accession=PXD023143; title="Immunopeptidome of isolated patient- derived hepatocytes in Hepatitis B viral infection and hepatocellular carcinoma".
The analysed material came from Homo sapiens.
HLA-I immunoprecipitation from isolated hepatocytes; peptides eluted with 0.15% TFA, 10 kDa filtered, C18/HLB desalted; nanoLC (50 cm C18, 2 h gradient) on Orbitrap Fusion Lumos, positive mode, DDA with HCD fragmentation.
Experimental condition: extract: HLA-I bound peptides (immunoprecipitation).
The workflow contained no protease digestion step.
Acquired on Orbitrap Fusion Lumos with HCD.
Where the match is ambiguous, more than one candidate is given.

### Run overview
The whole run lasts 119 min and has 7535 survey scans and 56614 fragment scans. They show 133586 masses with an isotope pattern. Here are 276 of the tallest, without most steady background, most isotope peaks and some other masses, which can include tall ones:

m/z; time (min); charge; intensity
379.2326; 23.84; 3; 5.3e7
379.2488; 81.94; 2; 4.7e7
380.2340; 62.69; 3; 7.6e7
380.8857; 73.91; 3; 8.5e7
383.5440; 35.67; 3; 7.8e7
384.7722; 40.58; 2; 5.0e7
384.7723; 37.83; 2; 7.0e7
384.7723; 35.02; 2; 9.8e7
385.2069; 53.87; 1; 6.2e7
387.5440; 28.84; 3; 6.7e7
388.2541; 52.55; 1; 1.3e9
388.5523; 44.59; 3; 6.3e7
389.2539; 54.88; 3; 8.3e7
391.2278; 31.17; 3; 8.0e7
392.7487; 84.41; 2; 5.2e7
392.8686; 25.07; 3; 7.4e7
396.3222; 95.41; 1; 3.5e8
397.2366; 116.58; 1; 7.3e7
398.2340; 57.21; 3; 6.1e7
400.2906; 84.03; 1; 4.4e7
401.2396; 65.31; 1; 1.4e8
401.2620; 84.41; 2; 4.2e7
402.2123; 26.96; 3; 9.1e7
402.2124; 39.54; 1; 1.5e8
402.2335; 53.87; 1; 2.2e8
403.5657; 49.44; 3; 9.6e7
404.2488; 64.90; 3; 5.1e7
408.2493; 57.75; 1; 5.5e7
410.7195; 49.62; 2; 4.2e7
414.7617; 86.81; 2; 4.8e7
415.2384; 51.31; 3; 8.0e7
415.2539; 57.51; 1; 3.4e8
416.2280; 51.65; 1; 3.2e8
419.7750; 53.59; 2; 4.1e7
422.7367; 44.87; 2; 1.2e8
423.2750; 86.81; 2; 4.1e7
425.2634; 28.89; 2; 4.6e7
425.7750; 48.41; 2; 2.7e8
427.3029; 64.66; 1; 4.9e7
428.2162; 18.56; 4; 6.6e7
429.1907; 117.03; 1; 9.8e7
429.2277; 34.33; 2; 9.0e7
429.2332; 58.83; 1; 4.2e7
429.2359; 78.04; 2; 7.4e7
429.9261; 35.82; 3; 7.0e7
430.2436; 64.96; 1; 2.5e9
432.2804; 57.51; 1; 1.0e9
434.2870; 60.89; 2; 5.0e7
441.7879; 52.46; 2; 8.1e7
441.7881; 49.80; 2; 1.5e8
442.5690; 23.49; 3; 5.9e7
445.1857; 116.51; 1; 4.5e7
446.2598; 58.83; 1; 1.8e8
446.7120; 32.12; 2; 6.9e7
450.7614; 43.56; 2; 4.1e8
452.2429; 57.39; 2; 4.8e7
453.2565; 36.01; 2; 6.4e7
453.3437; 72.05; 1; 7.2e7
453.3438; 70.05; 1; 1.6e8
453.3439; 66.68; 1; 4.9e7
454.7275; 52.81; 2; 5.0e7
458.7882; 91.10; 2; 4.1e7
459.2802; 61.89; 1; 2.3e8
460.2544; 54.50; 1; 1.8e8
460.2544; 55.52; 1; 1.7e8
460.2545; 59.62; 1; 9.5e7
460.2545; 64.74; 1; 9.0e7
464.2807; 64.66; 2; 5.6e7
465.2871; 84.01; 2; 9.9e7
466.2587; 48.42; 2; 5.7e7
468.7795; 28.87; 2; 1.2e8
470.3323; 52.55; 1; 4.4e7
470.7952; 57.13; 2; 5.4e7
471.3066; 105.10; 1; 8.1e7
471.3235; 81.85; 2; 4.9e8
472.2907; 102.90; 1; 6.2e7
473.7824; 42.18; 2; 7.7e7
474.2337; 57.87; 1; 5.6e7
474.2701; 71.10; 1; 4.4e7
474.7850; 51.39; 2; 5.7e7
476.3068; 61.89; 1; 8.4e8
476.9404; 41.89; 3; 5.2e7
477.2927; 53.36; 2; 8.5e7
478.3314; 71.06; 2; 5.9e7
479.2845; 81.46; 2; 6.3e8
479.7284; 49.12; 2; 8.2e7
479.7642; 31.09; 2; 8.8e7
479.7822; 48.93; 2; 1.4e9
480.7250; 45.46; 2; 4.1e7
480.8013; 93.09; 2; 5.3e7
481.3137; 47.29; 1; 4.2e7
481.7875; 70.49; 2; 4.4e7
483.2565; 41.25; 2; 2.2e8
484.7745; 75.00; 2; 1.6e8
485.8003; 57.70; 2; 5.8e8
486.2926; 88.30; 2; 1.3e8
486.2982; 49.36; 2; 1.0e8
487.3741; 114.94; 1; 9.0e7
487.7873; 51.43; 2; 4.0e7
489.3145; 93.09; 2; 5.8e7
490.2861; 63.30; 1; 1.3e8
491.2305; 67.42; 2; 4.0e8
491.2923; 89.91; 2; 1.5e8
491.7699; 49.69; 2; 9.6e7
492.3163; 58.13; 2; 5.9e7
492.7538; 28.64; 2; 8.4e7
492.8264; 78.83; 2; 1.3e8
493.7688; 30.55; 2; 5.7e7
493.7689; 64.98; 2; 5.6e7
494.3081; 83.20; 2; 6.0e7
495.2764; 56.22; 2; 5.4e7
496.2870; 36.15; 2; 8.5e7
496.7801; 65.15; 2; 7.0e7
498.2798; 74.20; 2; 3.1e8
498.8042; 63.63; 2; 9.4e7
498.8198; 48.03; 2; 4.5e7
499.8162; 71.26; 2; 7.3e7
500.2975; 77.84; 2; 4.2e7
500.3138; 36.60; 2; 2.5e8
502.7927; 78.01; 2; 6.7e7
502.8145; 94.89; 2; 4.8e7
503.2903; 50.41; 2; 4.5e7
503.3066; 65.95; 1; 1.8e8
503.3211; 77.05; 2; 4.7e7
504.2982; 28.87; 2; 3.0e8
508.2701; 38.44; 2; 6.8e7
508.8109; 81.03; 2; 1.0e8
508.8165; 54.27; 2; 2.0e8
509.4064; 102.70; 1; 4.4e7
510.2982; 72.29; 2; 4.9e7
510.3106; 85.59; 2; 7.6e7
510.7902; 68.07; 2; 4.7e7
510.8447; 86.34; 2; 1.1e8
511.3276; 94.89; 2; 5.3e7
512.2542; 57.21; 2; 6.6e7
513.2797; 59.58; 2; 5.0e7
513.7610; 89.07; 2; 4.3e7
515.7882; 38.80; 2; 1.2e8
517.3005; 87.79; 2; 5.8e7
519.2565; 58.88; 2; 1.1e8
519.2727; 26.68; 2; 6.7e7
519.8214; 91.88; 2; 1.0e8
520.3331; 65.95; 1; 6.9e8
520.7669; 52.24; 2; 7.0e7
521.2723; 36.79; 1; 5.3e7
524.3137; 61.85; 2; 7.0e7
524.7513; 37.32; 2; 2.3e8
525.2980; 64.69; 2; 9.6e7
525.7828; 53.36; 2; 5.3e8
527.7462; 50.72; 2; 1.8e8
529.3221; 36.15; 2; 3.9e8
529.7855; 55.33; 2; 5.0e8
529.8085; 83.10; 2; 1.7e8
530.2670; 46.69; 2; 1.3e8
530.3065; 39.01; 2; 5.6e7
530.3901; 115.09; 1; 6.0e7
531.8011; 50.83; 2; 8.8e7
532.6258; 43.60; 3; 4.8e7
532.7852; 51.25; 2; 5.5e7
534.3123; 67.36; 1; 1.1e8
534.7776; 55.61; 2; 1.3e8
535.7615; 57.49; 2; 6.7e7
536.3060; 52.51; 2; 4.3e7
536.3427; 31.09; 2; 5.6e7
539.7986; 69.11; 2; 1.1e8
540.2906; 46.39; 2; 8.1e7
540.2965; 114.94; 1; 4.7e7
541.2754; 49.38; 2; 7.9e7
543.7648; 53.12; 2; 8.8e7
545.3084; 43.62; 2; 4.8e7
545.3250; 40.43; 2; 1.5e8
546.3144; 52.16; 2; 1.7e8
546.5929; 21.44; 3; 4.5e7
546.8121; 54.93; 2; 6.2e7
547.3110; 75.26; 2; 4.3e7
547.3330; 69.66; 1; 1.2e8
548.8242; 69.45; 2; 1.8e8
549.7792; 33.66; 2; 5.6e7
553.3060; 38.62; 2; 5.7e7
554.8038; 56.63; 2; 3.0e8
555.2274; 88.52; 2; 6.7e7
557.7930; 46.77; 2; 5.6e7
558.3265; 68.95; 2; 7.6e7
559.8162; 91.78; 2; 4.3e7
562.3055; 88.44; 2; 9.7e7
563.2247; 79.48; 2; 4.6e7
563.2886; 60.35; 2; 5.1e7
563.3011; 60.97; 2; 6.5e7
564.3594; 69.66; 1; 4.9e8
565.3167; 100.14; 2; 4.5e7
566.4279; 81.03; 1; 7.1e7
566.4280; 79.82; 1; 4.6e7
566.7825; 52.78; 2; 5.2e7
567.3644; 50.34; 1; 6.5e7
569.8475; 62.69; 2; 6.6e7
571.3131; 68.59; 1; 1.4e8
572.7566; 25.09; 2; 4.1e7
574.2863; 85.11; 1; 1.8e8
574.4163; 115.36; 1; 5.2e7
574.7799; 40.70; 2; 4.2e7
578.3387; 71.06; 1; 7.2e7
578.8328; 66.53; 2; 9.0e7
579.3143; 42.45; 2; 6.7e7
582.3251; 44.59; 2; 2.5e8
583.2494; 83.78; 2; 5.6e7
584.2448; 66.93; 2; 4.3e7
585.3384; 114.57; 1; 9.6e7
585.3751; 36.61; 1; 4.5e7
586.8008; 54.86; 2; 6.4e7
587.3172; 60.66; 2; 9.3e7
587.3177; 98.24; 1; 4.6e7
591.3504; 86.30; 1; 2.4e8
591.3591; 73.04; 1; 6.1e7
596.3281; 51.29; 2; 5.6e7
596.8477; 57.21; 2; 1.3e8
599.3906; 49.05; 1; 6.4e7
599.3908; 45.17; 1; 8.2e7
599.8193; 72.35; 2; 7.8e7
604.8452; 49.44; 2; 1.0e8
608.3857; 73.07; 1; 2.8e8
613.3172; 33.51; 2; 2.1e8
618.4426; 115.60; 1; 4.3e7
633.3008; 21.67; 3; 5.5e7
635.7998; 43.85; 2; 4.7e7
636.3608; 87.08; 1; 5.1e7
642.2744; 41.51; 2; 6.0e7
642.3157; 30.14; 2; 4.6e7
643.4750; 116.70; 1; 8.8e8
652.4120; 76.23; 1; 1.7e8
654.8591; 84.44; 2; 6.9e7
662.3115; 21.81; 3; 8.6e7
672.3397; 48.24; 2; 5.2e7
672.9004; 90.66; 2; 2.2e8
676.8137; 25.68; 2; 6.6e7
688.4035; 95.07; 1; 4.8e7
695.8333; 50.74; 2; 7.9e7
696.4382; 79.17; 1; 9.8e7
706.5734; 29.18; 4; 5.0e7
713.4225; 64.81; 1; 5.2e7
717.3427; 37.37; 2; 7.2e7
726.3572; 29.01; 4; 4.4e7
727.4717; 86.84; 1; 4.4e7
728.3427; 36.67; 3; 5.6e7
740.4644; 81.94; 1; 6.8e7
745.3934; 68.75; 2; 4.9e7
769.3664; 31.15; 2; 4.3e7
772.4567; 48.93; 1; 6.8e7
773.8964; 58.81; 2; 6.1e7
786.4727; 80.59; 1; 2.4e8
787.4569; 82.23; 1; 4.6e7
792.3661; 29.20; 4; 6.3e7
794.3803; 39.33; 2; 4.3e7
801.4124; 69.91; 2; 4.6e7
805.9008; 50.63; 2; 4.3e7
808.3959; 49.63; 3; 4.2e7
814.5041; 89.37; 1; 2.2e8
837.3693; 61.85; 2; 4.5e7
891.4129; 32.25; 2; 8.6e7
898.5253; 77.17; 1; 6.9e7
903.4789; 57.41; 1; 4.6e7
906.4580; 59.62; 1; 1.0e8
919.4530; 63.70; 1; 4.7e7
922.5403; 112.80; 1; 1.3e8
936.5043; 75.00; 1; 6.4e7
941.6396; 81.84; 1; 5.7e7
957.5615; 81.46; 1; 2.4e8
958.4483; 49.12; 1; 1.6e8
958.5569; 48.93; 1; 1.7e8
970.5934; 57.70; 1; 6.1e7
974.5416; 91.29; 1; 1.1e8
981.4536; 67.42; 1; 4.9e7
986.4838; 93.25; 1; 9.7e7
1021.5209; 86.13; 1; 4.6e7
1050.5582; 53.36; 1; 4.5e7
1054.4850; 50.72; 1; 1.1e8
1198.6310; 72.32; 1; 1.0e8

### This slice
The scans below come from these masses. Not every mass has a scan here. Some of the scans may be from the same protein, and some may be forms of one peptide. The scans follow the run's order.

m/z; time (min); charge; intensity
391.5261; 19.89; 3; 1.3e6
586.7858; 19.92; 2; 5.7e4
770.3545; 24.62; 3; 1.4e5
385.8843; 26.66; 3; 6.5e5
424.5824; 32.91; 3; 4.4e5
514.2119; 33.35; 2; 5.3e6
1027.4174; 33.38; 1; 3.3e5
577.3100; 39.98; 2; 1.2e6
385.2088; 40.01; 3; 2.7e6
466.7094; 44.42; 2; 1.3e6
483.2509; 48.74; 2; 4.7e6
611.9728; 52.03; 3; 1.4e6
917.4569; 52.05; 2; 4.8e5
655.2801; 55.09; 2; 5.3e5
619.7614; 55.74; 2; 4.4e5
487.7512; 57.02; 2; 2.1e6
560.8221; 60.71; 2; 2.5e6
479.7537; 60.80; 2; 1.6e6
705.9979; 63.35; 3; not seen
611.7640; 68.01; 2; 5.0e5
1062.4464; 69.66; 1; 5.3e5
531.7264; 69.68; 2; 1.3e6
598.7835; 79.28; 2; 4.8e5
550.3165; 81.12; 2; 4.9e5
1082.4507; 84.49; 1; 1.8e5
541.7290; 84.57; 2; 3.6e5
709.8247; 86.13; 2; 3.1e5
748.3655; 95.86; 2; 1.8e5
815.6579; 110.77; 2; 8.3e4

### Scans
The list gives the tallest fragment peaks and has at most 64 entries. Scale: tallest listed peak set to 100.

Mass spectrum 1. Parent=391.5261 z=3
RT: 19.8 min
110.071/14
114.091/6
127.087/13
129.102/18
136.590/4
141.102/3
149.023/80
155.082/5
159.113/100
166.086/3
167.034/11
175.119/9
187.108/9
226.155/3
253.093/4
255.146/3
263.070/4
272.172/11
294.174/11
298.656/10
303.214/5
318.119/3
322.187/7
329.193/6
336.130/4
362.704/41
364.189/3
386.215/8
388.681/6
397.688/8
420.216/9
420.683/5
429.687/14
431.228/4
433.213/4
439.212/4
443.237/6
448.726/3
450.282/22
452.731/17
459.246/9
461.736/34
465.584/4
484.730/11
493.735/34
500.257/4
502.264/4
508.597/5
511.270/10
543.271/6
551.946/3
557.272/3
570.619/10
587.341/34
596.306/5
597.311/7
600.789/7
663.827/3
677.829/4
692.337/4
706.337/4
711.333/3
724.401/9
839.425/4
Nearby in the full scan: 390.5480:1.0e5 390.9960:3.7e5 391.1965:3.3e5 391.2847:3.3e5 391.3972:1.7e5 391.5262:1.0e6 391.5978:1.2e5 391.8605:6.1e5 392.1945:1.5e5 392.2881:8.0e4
Call: SVM[+15.9949]DHHFRK
How sure: almost certain
Peak labels: 110.07 [imm(H)], 129.10 [y1-H2O], 159.11 [a2], 187.11 [b2], 253.09 [int DH], 263.07 [int M[+15.9949]D], 294.17 [y4 2+], 303.21 [y2], 362.70 [y5 2+], 420.22 [y6 2+], 450.28 [y3], 461.74 [y7-CH4SO 2+], 484.73 [y7-H2O 2+], 493.74 [y7 2+], 511.27 [y8-CH4SO 2+], 543.27 [y8 2+], 587.34 [y4], 724.40 [y5], 839.43 [y6]

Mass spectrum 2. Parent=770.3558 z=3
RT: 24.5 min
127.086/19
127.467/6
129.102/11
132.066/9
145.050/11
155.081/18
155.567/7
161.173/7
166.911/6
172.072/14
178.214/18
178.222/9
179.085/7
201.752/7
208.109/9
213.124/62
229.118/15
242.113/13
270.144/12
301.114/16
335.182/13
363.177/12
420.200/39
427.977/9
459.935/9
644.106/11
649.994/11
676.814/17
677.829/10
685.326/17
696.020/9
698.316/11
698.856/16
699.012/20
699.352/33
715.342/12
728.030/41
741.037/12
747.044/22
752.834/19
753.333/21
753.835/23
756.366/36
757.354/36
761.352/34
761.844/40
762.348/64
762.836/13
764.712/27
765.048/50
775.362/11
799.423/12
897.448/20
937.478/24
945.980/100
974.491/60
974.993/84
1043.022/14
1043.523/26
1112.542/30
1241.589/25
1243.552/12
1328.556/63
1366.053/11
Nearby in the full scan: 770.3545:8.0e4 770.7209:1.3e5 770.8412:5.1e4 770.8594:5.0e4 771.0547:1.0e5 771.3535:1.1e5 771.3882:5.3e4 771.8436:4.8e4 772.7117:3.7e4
Call: not identified

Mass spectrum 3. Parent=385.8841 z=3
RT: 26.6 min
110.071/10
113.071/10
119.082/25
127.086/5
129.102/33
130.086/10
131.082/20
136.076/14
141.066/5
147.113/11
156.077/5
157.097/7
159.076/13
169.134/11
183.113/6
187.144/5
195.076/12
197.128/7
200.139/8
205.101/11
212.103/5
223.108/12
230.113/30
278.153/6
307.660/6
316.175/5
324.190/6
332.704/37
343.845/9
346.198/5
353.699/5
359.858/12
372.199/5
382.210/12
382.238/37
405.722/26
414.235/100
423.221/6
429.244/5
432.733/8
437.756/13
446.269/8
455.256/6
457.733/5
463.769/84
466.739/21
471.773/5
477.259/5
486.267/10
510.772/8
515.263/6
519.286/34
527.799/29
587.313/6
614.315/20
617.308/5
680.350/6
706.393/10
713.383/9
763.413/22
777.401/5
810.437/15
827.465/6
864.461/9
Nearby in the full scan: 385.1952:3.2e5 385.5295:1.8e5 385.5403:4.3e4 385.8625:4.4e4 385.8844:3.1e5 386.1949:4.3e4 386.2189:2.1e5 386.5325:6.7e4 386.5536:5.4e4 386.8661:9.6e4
Call: TQVPVHRRY
How sure: highly likely
Peak labels: 110.07 [imm(H)], 136.08 [imm(Y)], 169.13 [int VP-CO], 197.13 [int VP], 212.10 [b2-H2O], 230.11 [b2], 307.66 [y4-NH3 2+], 316.18 [y4 2+], 405.72 [y6-NH3 2+], 414.24 [y6 2+], 455.26 [y7-NH3 2+], 463.77 [y7 2+], 477.26 [y3-NH3], 519.29 [y8-NH3 2+], 527.80 [y8 2+], 614.32 [y4-NH3], 713.38 [y5-NH3], 810.44 [y6-NH3], 827.47 [y6]

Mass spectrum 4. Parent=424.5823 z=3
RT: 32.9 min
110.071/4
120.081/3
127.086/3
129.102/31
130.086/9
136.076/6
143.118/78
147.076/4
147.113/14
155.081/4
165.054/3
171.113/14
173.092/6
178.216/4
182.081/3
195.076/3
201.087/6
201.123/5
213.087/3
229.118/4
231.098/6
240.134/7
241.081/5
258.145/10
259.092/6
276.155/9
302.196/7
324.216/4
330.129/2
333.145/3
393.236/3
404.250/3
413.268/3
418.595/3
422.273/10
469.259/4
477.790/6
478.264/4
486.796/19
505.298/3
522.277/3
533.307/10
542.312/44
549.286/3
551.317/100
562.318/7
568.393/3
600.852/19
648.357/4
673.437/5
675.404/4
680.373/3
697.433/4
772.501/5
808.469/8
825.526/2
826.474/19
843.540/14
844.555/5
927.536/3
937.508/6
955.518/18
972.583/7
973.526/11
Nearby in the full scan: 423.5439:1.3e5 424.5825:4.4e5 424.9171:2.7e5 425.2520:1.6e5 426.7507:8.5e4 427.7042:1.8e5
Call: AVEEAVRLKEK
How sure: almost certain
Peak labels: 129.10 [y1-H2O], 130.09 [y1-NH3], 143.12 [a2], 147.11 [y1], 171.11 [b2], 173.09 [int EA-CO], 201.09 [int EA], 201.12 [int VE-CO], 229.12 [int VE], 231.10 [int EE-CO], 241.08 [int EE-H2O], 258.15 [y2-H2O], 259.09 [int EE], 276.16 [y2], 330.13 [int EEA], 404.25 [y3], 413.27 [y7-H2O 2+], 422.27 [y7 2+], 477.79 [y8-H2O 2+], 486.80 [y8 2+], 542.31 [y9-H2O 2+], 551.32 [y9 2+], 600.85 [y10 2+], 673.44 [y5], 772.50 [y6], 825.53 [y7-H2O], 843.54 [y7], 972.58 [y8]

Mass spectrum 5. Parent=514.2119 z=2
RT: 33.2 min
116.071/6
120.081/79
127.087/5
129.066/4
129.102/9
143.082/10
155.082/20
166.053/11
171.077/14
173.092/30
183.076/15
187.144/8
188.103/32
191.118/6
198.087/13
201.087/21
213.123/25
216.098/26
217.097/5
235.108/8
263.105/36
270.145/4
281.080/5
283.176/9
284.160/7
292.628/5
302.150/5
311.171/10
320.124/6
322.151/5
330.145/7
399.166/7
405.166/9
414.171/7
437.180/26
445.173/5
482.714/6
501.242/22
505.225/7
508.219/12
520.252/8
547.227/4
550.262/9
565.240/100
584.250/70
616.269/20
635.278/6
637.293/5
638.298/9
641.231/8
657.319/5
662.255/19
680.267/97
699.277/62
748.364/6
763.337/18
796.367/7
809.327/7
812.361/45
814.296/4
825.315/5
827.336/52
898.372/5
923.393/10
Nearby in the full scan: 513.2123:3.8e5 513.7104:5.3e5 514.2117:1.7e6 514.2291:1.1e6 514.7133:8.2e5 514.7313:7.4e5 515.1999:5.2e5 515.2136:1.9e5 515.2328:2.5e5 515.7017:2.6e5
Call: EAFDGARDM[+15.9949]
How sure: almost certain
Peak labels: 120.08 [imm(F)], 129.07 [int GA], 166.05 [y1], 173.09 [a2], 183.08 [b2-H2O], 201.09 [b2], 235.11 [int FD-CO], 263.11 [int FD], 281.08 [y2], 320.12 [int FDG], 330.15 [b3-H2O], 405.17 [y7-H2O 2+], 414.17 [y7 2+], 437.18 [y3], 445.17 [b4-H2O], 501.24 [y5-CH4SO], 508.22 [y4], 547.23 [y5-H2O], 565.24 [y5], 616.27 [y6-CH4SO], 662.26 [y6-H2O], 680.27 [y6], 763.34 [y7-CH4SO], 809.33 [y7-H2O], 827.34 [y7], 898.37 [y8]

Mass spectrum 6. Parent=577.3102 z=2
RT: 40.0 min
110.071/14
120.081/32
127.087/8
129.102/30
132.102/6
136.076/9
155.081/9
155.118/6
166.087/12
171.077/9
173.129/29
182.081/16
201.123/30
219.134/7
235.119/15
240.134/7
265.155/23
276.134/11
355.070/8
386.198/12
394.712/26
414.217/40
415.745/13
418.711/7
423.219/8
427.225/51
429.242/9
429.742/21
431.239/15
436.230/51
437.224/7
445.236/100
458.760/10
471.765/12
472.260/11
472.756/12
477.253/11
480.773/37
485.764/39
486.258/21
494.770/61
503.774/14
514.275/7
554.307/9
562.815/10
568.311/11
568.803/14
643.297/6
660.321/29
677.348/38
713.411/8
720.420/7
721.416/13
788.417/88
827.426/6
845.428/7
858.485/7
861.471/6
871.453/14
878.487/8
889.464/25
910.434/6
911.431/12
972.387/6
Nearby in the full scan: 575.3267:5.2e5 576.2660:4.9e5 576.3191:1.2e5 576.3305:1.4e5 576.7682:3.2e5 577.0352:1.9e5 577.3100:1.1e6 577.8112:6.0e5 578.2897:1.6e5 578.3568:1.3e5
Call: FQRNNKTVF
How sure: almost certain
Peak labels: 120.08 [imm(F)], 166.09 [y1], 173.13 [int TV-CO], 201.12 [int TV], 265.16 [y2], 276.13 [b2], 386.20 [b6-NH3 2+], 394.71 [b6 2+], 436.23 [b7-H2O 2+], 445.24 [b7 2+], 485.76 [b8-H2O 2+], 486.26 [b8-NH3 2+], 494.77 [b8 2+], 503.77 [y8 2+], 643.30 [b5-NH3], 660.32 [b5], 788.42 [b6], 861.47 [a7], 871.45 [b7-H2O], 878.49 [y7], 889.46 [b7]

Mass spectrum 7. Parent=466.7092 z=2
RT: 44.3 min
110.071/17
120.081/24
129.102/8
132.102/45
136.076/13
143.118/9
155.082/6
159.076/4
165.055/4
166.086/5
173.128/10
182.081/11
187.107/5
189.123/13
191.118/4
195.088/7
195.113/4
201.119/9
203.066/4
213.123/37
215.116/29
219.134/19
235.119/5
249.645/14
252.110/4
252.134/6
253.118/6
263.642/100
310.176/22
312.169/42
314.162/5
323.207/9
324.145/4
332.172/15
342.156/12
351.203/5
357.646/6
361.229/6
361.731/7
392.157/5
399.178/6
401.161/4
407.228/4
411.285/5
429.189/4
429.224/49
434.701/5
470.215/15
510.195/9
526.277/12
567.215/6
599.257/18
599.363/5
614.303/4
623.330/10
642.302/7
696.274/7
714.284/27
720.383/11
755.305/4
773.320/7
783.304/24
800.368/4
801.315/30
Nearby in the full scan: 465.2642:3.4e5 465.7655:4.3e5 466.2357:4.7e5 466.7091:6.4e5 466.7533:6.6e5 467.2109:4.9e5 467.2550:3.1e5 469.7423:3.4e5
Call: FGHGAEDSL
How sure: almost certain
Peak labels: 110.07 [imm(H)], 120.08 [imm(F)], 132.10 [y1], 219.13 [y2], 252.11 [int GHG], 314.16 [a3], 324.15 [b3-H2O], 342.16 [b3], 357.65 [b7 2+], 392.16 [b8-H2O 2+], 399.18 [b4], 401.16 [b8 2+], 470.22 [b5], 599.26 [b6], 696.27 [b7-H2O], 714.28 [b7], 773.32 [a8], 783.30 [b8-H2O], 801.32 [b8]

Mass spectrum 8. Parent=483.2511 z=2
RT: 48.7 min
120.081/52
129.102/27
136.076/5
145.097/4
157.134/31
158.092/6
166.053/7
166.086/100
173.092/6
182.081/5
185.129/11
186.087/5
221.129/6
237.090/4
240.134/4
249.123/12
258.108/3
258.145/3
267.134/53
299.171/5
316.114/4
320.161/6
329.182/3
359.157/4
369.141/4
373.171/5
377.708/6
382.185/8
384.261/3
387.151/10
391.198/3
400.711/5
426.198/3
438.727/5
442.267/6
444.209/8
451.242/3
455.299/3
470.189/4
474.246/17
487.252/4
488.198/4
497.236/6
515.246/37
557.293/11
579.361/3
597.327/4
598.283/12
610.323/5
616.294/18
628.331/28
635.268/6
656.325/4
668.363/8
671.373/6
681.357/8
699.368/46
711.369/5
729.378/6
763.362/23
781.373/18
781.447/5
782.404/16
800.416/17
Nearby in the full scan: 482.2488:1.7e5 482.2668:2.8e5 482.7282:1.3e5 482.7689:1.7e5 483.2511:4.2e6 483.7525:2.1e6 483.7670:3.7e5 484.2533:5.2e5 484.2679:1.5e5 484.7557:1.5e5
Call: ALKEDAATF
How sure: almost certain
Peak labels: 120.08 [imm(F)], 145.10 [int AT-CO], 157.13 [a2], 166.09 [y1], 173.09 [int AT], 185.13 [b2], 240.13 [int KE-H2O], 249.12 [y2-H2O], 258.11 [int DAA], 258.15 [int KE], 267.13 [y2], 316.11 [int EDA], 320.16 [y3-H2O], 359.16 [int DAAT], 373.17 [int KED], 382.19 [y7-H2O 2+], 387.15 [int EDAA], 391.20 [y4-H2O], 400.71 [b8 2+], 438.73 [y8-H2O 2+], 442.27 [b4], 444.21 [int KEDA], 474.25 [parent-H2O 2+], 557.29 [b5], 610.32 [b6-H2O], 628.33 [b6], 635.27 [y6-H2O], 671.37 [a7], 681.36 [b7-H2O], 699.37 [b7], 763.36 [y7-H2O], 781.37 [y7], 782.40 [b8-H2O], 800.42 [b8]

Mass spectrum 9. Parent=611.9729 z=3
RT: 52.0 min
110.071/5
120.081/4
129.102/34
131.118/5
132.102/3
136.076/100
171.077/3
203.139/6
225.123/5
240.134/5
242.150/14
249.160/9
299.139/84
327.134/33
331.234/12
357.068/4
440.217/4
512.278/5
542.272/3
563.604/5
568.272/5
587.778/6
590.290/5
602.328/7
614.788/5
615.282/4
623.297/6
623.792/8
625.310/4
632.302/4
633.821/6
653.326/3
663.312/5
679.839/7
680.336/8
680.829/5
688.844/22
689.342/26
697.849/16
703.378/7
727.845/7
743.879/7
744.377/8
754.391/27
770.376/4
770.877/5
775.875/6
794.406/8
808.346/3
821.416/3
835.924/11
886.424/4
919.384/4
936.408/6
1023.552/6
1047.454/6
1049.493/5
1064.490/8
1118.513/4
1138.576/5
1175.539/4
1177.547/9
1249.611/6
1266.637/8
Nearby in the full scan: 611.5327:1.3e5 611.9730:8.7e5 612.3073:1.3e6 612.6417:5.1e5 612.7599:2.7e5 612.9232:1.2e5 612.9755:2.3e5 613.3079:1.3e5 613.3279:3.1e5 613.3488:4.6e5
Call: YYIQQDTKGDYQKAL
How sure: almost certain
Peak labels: 132.10 [y1], 136.08 [imm(Y)], 203.14 [y2], 242.15 [int IQ], 299.14 [a2], 327.13 [b2], 331.23 [y3], 440.22 [b3], 512.28 [y9 2+], 568.27 [b4], 625.31 [y11-NH3 2+], 633.82 [y11 2+], 688.84 [y12-H2O 2+], 689.34 [y12-NH3 2+], 697.85 [y12 2+], 754.39 [y13 2+], 794.41 [y7], 835.92 [y14 2+], 1023.55 [y9], 1138.58 [y10], 1249.61 [y11-NH3], 1266.64 [y11]

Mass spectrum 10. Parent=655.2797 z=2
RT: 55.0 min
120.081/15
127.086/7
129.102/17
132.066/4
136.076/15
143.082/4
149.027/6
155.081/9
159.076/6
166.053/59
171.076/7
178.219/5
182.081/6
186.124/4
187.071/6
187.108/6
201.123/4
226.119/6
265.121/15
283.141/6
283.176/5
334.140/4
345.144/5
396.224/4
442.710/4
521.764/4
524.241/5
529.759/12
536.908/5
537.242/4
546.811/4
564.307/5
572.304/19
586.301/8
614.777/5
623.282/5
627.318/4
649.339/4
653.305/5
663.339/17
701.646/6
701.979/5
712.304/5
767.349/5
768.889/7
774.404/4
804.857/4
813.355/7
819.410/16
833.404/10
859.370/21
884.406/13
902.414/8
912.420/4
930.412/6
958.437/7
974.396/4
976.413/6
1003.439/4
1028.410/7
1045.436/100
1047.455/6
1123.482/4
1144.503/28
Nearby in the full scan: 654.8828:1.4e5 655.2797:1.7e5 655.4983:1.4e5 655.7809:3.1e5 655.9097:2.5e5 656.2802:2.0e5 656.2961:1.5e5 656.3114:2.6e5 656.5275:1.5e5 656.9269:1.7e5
Call: ADFYRNYDVM[+15.9949]
How sure: almost certain
Peak labels: 120.08 [imm(F)], 136.08 [imm(Y)], 159.08 [a2], 166.05 [y1], 187.07 [b2], 201.12 [y2-CH4SO], 265.12 [y2], 334.14 [b3], 623.28 [parent-CH4SO 2+], 653.31 [b5], 767.35 [b6], 813.36 [y6], 902.41 [a7], 912.42 [y7-CH4SO], 930.41 [b7], 976.41 [y7], 1028.41 [b8-NH3], 1045.44 [b8], 1123.48 [y8], 1144.50 [b9]

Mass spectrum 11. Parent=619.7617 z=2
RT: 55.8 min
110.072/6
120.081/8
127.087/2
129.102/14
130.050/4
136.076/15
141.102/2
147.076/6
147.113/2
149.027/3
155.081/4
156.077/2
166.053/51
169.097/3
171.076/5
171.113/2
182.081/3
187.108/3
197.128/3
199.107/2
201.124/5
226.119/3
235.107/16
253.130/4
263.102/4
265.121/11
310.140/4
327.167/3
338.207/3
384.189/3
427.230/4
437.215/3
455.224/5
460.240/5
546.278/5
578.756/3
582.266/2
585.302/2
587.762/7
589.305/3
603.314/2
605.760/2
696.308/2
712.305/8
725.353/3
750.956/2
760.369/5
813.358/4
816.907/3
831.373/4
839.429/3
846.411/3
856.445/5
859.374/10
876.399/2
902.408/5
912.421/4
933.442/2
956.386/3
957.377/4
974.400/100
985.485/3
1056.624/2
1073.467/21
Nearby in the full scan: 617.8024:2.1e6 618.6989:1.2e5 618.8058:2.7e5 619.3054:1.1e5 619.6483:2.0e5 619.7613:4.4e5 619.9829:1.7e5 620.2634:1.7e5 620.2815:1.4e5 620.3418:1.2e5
Compared with scan 10, this peptide measures about 71.04 Da lighter. Recurring here: that scan's y1, y2 and y6. Moved by the same mass: scan 10's b3 to 263.10 (b2 here), b5 to 582.27 (b4 here), b6 to 696.31 (b5 here), b7 to 859.37 (b6 here), b8 to 974.40 (b7 here).
Call: DFYRNYDVM[+15.9949]
How sure: almost certain
Peak labels: 120.08 [imm(F)], 136.08 [imm(Y)], 166.05 [y1], 201.12 [y2-CH4SO], 235.11 [a2], 263.10 [b2], 265.12 [y2], 582.27 [b4], 587.76 [parent-CH4SO 2+], 696.31 [b5], 813.36 [y6], 831.37 [a6], 859.37 [b6], 912.42 [y7-CH4SO], 956.39 [b7-H2O], 957.38 [b7-NH3], 974.40 [b7], 1073.47 [b8]

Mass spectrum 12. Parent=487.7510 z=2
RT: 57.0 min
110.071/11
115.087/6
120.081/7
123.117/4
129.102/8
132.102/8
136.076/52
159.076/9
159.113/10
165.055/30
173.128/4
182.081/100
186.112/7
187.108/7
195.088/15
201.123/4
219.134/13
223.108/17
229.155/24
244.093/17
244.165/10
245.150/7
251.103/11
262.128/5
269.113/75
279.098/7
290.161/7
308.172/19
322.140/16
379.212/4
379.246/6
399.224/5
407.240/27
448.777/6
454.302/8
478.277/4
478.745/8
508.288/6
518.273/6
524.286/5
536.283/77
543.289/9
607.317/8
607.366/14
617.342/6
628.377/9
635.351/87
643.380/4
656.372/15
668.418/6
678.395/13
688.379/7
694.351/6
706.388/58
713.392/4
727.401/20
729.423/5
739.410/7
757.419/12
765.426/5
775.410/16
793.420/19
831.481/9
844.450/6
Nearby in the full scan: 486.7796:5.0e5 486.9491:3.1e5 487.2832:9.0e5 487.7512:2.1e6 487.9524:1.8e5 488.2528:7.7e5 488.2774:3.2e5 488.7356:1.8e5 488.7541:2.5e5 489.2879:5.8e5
Call: HGLVEVASY
How sure: almost certain
Peak labels: 110.07 [imm(H)], 136.08 [imm(Y)], 159.08 [int AS], 182.08 [y1], 195.09 [b2], 251.10 [y2-H2O], 269.11 [y2], 290.16 [b3-H2O], 308.17 [b3], 322.14 [y3-H2O], 379.25 [a4], 399.22 [int GLVE], 407.24 [b4], 478.75 [parent-H2O 2+], 508.29 [a5], 518.27 [b5-H2O], 536.28 [b5], 617.34 [b6-H2O], 635.35 [b6], 678.40 [a7], 688.38 [b7-H2O], 706.39 [b7], 765.43 [a8], 775.41 [b8-H2O], 793.42 [b8]

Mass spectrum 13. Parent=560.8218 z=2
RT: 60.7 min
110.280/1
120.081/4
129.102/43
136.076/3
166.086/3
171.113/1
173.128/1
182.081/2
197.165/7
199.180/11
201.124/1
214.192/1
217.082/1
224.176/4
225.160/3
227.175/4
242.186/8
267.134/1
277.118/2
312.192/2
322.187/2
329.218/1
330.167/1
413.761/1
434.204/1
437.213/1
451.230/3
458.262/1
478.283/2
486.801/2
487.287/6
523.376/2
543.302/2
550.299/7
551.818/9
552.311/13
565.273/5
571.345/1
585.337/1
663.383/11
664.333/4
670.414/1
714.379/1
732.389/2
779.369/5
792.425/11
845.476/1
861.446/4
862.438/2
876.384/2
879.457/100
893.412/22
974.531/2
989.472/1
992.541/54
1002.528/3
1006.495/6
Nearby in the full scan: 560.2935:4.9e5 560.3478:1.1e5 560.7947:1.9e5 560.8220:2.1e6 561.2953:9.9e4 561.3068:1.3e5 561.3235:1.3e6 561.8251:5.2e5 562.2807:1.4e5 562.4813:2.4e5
Call: KLSEIVREF
How sure: almost certain
Peak labels: 120.08 [imm(F)], 166.09 [y1], 173.13 [int LS-CO], 201.12 [int LS], 214.19 [a2], 217.08 [int SE], 224.18 [b2-H2O], 225.16 [b2-NH3], 242.19 [b2], 277.12 [y2-H2O], 312.19 [b3-NH3], 329.22 [b3], 330.17 [int LSE], 413.76 [b7 2+], 434.20 [y3-NH3], 451.23 [y3], 458.26 [b4], 478.28 [b8 2+], 550.30 [y4], 551.82 [parent-H2O 2+], 552.31 [parent-NH3 2+], 571.35 [b5], 663.38 [y5], 670.41 [b6], 792.43 [y6], 861.45 [y7-H2O], 862.44 [y7-NH3], 879.46 [y7], 974.53 [y8-H2O], 992.54 [y8]
Apparently also in the isolation window: ILNDVQDRF (2+, m/z 560.29): 227.18 [b2], 322.19 [y2], 437.21 [y3], 565.27 [y4], 779.37 [y6], 893.41 [y7], 1006.50 [y8]

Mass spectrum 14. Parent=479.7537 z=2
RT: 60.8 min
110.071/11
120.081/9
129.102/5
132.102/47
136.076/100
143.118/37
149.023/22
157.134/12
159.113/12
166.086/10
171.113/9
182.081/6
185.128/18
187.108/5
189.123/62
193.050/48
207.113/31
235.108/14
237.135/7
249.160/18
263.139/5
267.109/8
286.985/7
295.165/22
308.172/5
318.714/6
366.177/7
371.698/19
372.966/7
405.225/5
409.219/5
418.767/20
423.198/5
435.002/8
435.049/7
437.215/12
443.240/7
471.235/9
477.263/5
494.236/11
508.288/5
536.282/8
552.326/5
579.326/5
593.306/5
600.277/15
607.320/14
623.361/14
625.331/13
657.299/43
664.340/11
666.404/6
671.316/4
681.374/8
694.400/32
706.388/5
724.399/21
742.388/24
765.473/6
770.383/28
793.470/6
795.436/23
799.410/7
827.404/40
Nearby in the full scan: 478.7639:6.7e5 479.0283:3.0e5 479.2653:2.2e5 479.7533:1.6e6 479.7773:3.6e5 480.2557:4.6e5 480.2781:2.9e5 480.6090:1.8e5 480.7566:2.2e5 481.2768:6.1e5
Call: YAVHEGLGL
How sure: almost certain
Peak labels: 110.07 [imm(H)], 132.10 [y1], 136.08 [imm(Y)], 171.11 [y2-H2O], 189.12 [y2], 207.11 [a2], 235.11 [b2], 237.14 [int VH], 267.11 [int HE], 308.17 [int AVH], 366.18 [int VHE], 423.20 [int VHEG], 437.22 [int AVHE], 443.24 [a4], 471.24 [b4], 600.28 [b5], 607.32 [y6-H2O], 625.33 [y6], 657.30 [b6], 706.39 [y7-H2O], 724.40 [y7], 742.39 [a7], 770.38 [b7], 795.44 [y8], 799.41 [a8], 827.40 [b8]
Apparently also in the isolation window: RQAPVAAVF (2+, m/z 479.78): 166.09 [y1], 552.33 [b5], 623.36 [b6], 694.40 [b7], 793.47 [b8]

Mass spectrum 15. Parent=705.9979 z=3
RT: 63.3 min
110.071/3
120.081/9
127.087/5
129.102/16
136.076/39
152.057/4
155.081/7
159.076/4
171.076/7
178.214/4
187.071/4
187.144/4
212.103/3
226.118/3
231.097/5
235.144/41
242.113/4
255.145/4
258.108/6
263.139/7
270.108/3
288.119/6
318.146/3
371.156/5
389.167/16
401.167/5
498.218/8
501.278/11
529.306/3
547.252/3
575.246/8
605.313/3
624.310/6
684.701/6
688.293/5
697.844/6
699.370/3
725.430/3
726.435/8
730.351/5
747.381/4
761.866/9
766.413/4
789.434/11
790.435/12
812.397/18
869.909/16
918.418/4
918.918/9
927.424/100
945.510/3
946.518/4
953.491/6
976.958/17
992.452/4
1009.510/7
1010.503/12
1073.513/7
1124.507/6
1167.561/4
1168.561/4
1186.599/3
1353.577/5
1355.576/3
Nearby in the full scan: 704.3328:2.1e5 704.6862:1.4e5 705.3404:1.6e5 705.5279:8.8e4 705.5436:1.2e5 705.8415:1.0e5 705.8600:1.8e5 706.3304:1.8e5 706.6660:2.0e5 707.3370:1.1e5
Call: YVDDTQFVRFDNDAASPR
How sure: almost certain
Peak labels: 120.08 [imm(F)], 136.08 [imm(Y)], 159.08 [int AS], 187.07 [int DA], 235.14 [a2], 255.15 [y2-NH3], 258.11 [int DAA], 263.14 [b2], 501.28 [y5], 624.31 [y11 2+], 697.84 [y12 2+], 730.35 [y7], 761.87 [y13 2+], 812.40 [y14 2+], 869.91 [y15 2+], 918.42 [y16-H2O 2+], 918.92 [y16-NH3 2+], 927.42 [y16 2+], 976.96 [y17 2+], 992.45 [y9]

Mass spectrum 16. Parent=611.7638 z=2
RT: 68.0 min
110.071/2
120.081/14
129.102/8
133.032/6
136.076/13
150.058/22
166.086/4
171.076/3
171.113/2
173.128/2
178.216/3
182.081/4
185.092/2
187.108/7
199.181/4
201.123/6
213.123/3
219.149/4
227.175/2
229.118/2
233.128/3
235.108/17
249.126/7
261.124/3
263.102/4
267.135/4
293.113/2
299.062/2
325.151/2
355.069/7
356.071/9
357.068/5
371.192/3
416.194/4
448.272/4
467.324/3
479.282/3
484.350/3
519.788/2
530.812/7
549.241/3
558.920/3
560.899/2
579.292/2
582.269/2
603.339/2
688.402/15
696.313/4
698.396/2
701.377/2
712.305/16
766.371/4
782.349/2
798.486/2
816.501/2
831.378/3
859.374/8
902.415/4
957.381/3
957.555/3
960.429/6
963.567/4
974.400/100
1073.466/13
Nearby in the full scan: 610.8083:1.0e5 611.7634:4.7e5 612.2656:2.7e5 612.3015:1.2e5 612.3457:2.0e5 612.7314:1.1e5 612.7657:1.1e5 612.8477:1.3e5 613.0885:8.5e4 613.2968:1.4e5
Against scan 11, the neutral mass is about 16.00 Da lighter. Recurring here: scan 11's b2, b4, b5, b6, b7 and b8. Moved by the same mass: that scan's y1 to 150.06, y2 to 249.13.
Call: DFYRNYDVM
How sure: almost certain
Peak labels: 120.08 [imm(F)], 136.08 [imm(Y)], 150.06 [y1], 235.11 [a2], 249.13 [y2], 263.10 [b2], 549.24 [int RNYD], 582.27 [b4], 696.31 [b5], 831.38 [a6], 859.37 [b6], 957.38 [b7-NH3], 960.43 [y7], 974.40 [b7], 1073.47 [b8]

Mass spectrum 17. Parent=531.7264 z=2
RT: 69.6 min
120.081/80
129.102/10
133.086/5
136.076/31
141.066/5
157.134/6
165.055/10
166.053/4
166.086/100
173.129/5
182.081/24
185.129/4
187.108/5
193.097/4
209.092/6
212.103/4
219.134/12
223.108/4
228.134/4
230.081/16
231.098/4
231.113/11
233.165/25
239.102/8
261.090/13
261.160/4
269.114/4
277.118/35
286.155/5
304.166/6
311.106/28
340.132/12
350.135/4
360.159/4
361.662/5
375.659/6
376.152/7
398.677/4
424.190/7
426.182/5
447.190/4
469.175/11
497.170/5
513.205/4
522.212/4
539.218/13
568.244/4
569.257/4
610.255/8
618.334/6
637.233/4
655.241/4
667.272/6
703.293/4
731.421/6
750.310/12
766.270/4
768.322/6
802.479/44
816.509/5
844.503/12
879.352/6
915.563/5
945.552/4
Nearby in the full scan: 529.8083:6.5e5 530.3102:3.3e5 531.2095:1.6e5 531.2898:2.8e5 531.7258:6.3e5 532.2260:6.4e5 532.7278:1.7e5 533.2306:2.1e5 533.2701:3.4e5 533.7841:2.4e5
Call: YM[+15.9949]IDAGTEF
How sure: almost certain
Peak labels: 120.08 [imm(F)], 136.08 [imm(Y)], 166.09 [y1], 231.10 [int TE], 277.12 [y2-H2O], 311.11 [b2], 376.15 [int M[+15.9949]ID], 424.19 [b3], 447.19 [int M[+15.9949]IDA], 539.22 [b4], 610.26 [b5], 667.27 [b6], 750.31 [b7-H2O], 768.32 [b7], 879.35 [b8-H2O]

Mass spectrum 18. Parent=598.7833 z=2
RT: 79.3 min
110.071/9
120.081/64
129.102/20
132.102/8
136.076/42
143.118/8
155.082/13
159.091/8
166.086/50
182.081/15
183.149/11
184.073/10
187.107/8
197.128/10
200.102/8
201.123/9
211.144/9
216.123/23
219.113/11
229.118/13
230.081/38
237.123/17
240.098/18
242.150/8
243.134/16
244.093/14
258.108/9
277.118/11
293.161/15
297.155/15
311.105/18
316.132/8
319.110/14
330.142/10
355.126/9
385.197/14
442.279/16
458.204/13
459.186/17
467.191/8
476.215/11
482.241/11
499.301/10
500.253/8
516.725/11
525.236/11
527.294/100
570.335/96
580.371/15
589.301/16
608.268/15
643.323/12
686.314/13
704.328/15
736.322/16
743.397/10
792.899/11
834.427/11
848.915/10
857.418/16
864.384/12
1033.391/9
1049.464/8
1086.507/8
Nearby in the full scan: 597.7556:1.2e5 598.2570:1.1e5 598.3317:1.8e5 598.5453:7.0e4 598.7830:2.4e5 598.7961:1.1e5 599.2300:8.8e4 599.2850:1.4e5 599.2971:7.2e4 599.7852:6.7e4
Call: QAFELDQQAF
How sure: almost certain
Peak labels: 120.08 [imm(F)], 166.09 [y1], 200.10 [b2], 219.11 [y2-H2O], 237.12 [y2], 330.14 [b3-NH3], 458.20 [b4-H2O], 459.19 [b4-NH3], 476.22 [b4], 589.30 [b5], 608.27 [y5], 686.31 [b6-H2O], 704.33 [b6]

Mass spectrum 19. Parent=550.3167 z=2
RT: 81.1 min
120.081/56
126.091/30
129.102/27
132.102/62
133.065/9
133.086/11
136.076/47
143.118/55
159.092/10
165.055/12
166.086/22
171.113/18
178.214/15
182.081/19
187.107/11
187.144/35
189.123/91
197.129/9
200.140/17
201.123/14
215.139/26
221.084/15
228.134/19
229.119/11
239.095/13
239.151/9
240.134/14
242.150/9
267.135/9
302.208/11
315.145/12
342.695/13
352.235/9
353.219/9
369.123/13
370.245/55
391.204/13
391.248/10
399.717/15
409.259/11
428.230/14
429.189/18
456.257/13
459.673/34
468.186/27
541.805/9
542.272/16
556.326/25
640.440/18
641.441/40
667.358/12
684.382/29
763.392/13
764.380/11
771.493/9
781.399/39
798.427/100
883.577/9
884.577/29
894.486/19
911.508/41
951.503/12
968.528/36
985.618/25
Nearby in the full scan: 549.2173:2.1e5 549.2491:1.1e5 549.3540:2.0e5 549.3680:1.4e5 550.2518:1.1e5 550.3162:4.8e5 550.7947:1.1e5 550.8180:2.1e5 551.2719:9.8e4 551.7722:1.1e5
Call: KQIWQNLGL
How sure: almost certain
Peak labels: 132.10 [y1], 159.09 [imm(W)], 171.11 [y2-H2O], 189.12 [y2], 200.14 [int NL-CO], 228.13 [int NL], 239.15 [b2-H2O], 240.13 [b2-NH3], 242.15 [int QI], 302.21 [y3], 315.15 [int WQ], 342.70 [b5 2+], 352.24 [b3-H2O], 353.22 [b3-NH3], 370.25 [b3], 391.20 [b6-NH3 2+], 399.72 [b6 2+], 428.23 [int QIW], 429.19 [int WQN], 456.26 [b7 2+], 541.81 [parent-NH3 2+], 542.27 [int IWQN], 556.33 [b4], 667.36 [b5-NH3], 684.38 [b5], 781.40 [b6-NH3], 798.43 [b6], 894.49 [b7-NH3], 911.51 [b7], 951.50 [b8-NH3], 968.53 [b8]

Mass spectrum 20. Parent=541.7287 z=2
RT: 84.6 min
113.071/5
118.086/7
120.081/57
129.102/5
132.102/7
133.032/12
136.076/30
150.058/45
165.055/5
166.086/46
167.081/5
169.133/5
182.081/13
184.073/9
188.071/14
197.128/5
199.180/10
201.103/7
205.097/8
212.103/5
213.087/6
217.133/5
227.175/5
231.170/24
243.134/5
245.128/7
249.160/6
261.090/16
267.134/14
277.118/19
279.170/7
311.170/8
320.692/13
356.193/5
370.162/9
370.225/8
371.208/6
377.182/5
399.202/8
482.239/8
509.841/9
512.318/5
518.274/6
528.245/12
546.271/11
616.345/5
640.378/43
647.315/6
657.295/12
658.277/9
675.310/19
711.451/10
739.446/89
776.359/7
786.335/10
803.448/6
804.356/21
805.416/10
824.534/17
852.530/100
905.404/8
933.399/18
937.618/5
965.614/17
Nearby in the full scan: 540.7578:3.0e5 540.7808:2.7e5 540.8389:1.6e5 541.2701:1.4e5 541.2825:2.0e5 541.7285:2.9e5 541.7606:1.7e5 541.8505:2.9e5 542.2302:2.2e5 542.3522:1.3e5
Call: FPGPFEEEM
How sure: almost certain
Peak labels: 120.08 [imm(F)], 150.06 [y1], 217.13 [a2], 245.13 [b2], 261.09 [y2-H2O], 371.21 [a4], 399.20 [b4], 518.27 [a5], 528.25 [int PGPFE], 546.27 [b5], 647.32 [a6], 675.31 [b6], 776.36 [a7], 804.36 [b7], 905.40 [a8], 933.40 [b8]

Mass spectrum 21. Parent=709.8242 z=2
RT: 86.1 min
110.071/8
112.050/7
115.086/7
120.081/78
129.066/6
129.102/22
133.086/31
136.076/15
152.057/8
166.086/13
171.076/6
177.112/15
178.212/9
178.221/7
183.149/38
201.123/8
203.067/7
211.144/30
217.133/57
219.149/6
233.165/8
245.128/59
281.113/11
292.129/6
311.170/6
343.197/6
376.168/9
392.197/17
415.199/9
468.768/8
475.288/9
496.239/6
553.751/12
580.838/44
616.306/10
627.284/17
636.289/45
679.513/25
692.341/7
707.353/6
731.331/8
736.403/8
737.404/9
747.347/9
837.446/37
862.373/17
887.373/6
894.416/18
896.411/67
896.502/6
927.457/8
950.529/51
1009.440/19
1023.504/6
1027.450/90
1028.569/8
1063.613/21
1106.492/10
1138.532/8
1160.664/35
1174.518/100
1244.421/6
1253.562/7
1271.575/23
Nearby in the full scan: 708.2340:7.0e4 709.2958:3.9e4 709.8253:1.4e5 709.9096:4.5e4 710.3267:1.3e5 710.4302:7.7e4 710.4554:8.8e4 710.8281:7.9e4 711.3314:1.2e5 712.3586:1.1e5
Call: FPFMGSRSIDDF
How sure: almost certain
Peak labels: 120.08 [imm(F)], 166.09 [y1], 201.12 [int SI], 217.13 [a2], 245.13 [b2], 281.11 [y2], 376.17 [int PFM], 392.20 [b3], 627.28 [b11 2+], 636.29 [y11 2+], 896.41 [y8], 1009.44 [y9-H2O], 1023.50 [b9], 1027.45 [y9], 1138.53 [b10], 1174.52 [y10], 1253.56 [b11], 1271.58 [y11]

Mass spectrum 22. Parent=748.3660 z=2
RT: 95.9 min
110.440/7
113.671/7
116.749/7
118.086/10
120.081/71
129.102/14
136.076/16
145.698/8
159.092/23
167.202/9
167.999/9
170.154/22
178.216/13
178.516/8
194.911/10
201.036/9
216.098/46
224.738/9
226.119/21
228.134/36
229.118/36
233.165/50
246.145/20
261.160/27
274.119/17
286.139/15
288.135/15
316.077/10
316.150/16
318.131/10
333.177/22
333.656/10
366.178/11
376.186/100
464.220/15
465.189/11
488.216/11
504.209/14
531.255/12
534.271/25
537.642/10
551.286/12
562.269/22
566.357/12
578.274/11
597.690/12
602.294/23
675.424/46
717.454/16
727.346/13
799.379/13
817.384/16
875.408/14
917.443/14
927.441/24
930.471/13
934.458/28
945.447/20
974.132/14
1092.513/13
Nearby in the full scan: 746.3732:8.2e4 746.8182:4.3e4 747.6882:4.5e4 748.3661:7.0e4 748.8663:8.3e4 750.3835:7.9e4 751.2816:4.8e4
Call: FLDWPQGTFASQV
How sure: almost certain
Peak labels: 118.09 [y1], 120.08 [imm(F)], 159.09 [imm(W)], 216.10 [int SQ], 226.12 [int PQ], 228.13 [y2-H2O], 229.12 [y2-NH3], 233.17 [a2], 246.15 [y2], 261.16 [b2], 316.15 [y3-NH3], 333.18 [y3], 376.19 [b3], 531.26 [int PQGTF], 534.27 [a4], 551.29 [y5], 562.27 [b4], 602.29 [int PQGTFA], 917.44 [y9-NH3], 927.44 [b8-H2O], 934.46 [y9], 945.45 [b8], 1092.51 [b9]

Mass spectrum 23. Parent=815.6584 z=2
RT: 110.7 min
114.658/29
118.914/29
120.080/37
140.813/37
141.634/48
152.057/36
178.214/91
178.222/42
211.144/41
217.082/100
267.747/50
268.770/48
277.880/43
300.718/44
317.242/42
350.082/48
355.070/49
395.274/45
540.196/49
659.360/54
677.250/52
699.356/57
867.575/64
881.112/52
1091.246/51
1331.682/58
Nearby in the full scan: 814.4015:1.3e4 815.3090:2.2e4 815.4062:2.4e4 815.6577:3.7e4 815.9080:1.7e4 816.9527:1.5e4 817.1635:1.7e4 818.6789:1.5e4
Call: not identified

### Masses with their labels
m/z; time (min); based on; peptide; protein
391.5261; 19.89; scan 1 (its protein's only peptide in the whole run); SVM[+15.9949]DHHFRK; SERBP1 (rests on one peptide)
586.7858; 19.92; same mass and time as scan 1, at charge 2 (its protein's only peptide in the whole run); SVM[+15.9949]DHHFRK; SERBP1 (rests on one peptide)
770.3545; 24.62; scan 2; unlabelled; -
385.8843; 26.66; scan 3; TQVPVHRRY; SNX18
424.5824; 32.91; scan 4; AVEEAVRLKEK; ETFB
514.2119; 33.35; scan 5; EAFDGARDM[+15.9949]; SAA1 (or a close relative)
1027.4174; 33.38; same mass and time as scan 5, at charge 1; EAFDGARDM[+15.9949]; SAA1 (or a close relative)
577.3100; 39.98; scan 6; FQRNNKTVF; ASAH1
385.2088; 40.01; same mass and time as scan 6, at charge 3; FQRNNKTVF; ASAH1
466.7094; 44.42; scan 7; FGHGAEDSL; SAA1
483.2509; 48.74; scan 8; ALKEDAATF; BICD2 (or a close relative)
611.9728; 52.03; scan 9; YYIQQDTKGDYQKAL; ANXA2 (or a close relative)
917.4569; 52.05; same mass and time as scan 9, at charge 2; YYIQQDTKGDYQKAL; ANXA2 (or a close relative)
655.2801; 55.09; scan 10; ADFYRNYDVM[+15.9949]; COX6C
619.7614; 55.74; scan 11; DFYRNYDVM[+15.9949]; COX6C
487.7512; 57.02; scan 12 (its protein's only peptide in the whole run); HGLVEVASY; GADD45B (rests on one peptide)
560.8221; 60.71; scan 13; KLSEIVREF; SMARCA5 (or a close relative)
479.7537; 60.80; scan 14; YAVHEGLGL; POLR1B
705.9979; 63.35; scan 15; YVDDTQFVRFDNDAASPR; HLA-E
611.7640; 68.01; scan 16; DFYRNYDVM; COX6C
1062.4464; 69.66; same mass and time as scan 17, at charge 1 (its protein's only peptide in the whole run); YM[+15.9949]IDAGTEF; SH3GLB1 (rests on one peptide)
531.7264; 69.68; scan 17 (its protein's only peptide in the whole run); YM[+15.9949]IDAGTEF; SH3GLB1 (rests on one peptide)
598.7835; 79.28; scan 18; QAFELDQQAF; SNX18
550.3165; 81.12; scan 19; KQIWQNLGL; AARS1
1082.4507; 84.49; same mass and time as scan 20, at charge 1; FPGPFEEEM; ASAH1
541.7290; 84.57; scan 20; FPGPFEEEM; ASAH1
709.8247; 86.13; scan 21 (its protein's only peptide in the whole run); FPFMGSRSIDDF; DPYS (rests on one peptide)
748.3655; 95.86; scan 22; FLDWPQGTFASQV; ETFB
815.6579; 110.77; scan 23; unlabelled; -

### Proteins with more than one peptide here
- Scans 3 and 18: 2 peptides of Sorting nexin-18 (SNX18, Q96RF0). These scans cover residues 305-313 and 476-485 of its 628 residues.
- Scans 4 and 22: 2 peptides of Electron transfer flavoprotein subunit beta (ETFB, P38117). These scans cover residues 45-55 and 141-153 of its 255 residues.
- Scans 5 and 7: 2 peptides of Serum amyloid A-1 protein (SAA1, P0DJI8). These scans cover residues 27-35 and 87-95 of its 122 residues. 1 of the peptides could also come from a close relative.
- Scans 6 and 20: 2 peptides of Acid ceramidase (ASAH1, Q13510). These scans cover residues 108-116 and 191-199 of its 395 residues.
- Scans 10, 11 and 16: 2 peptides of Cytochrome c oxidase subunit 6C (COX6C, P09669). These scans cover residues 50-59 of its 75 residues.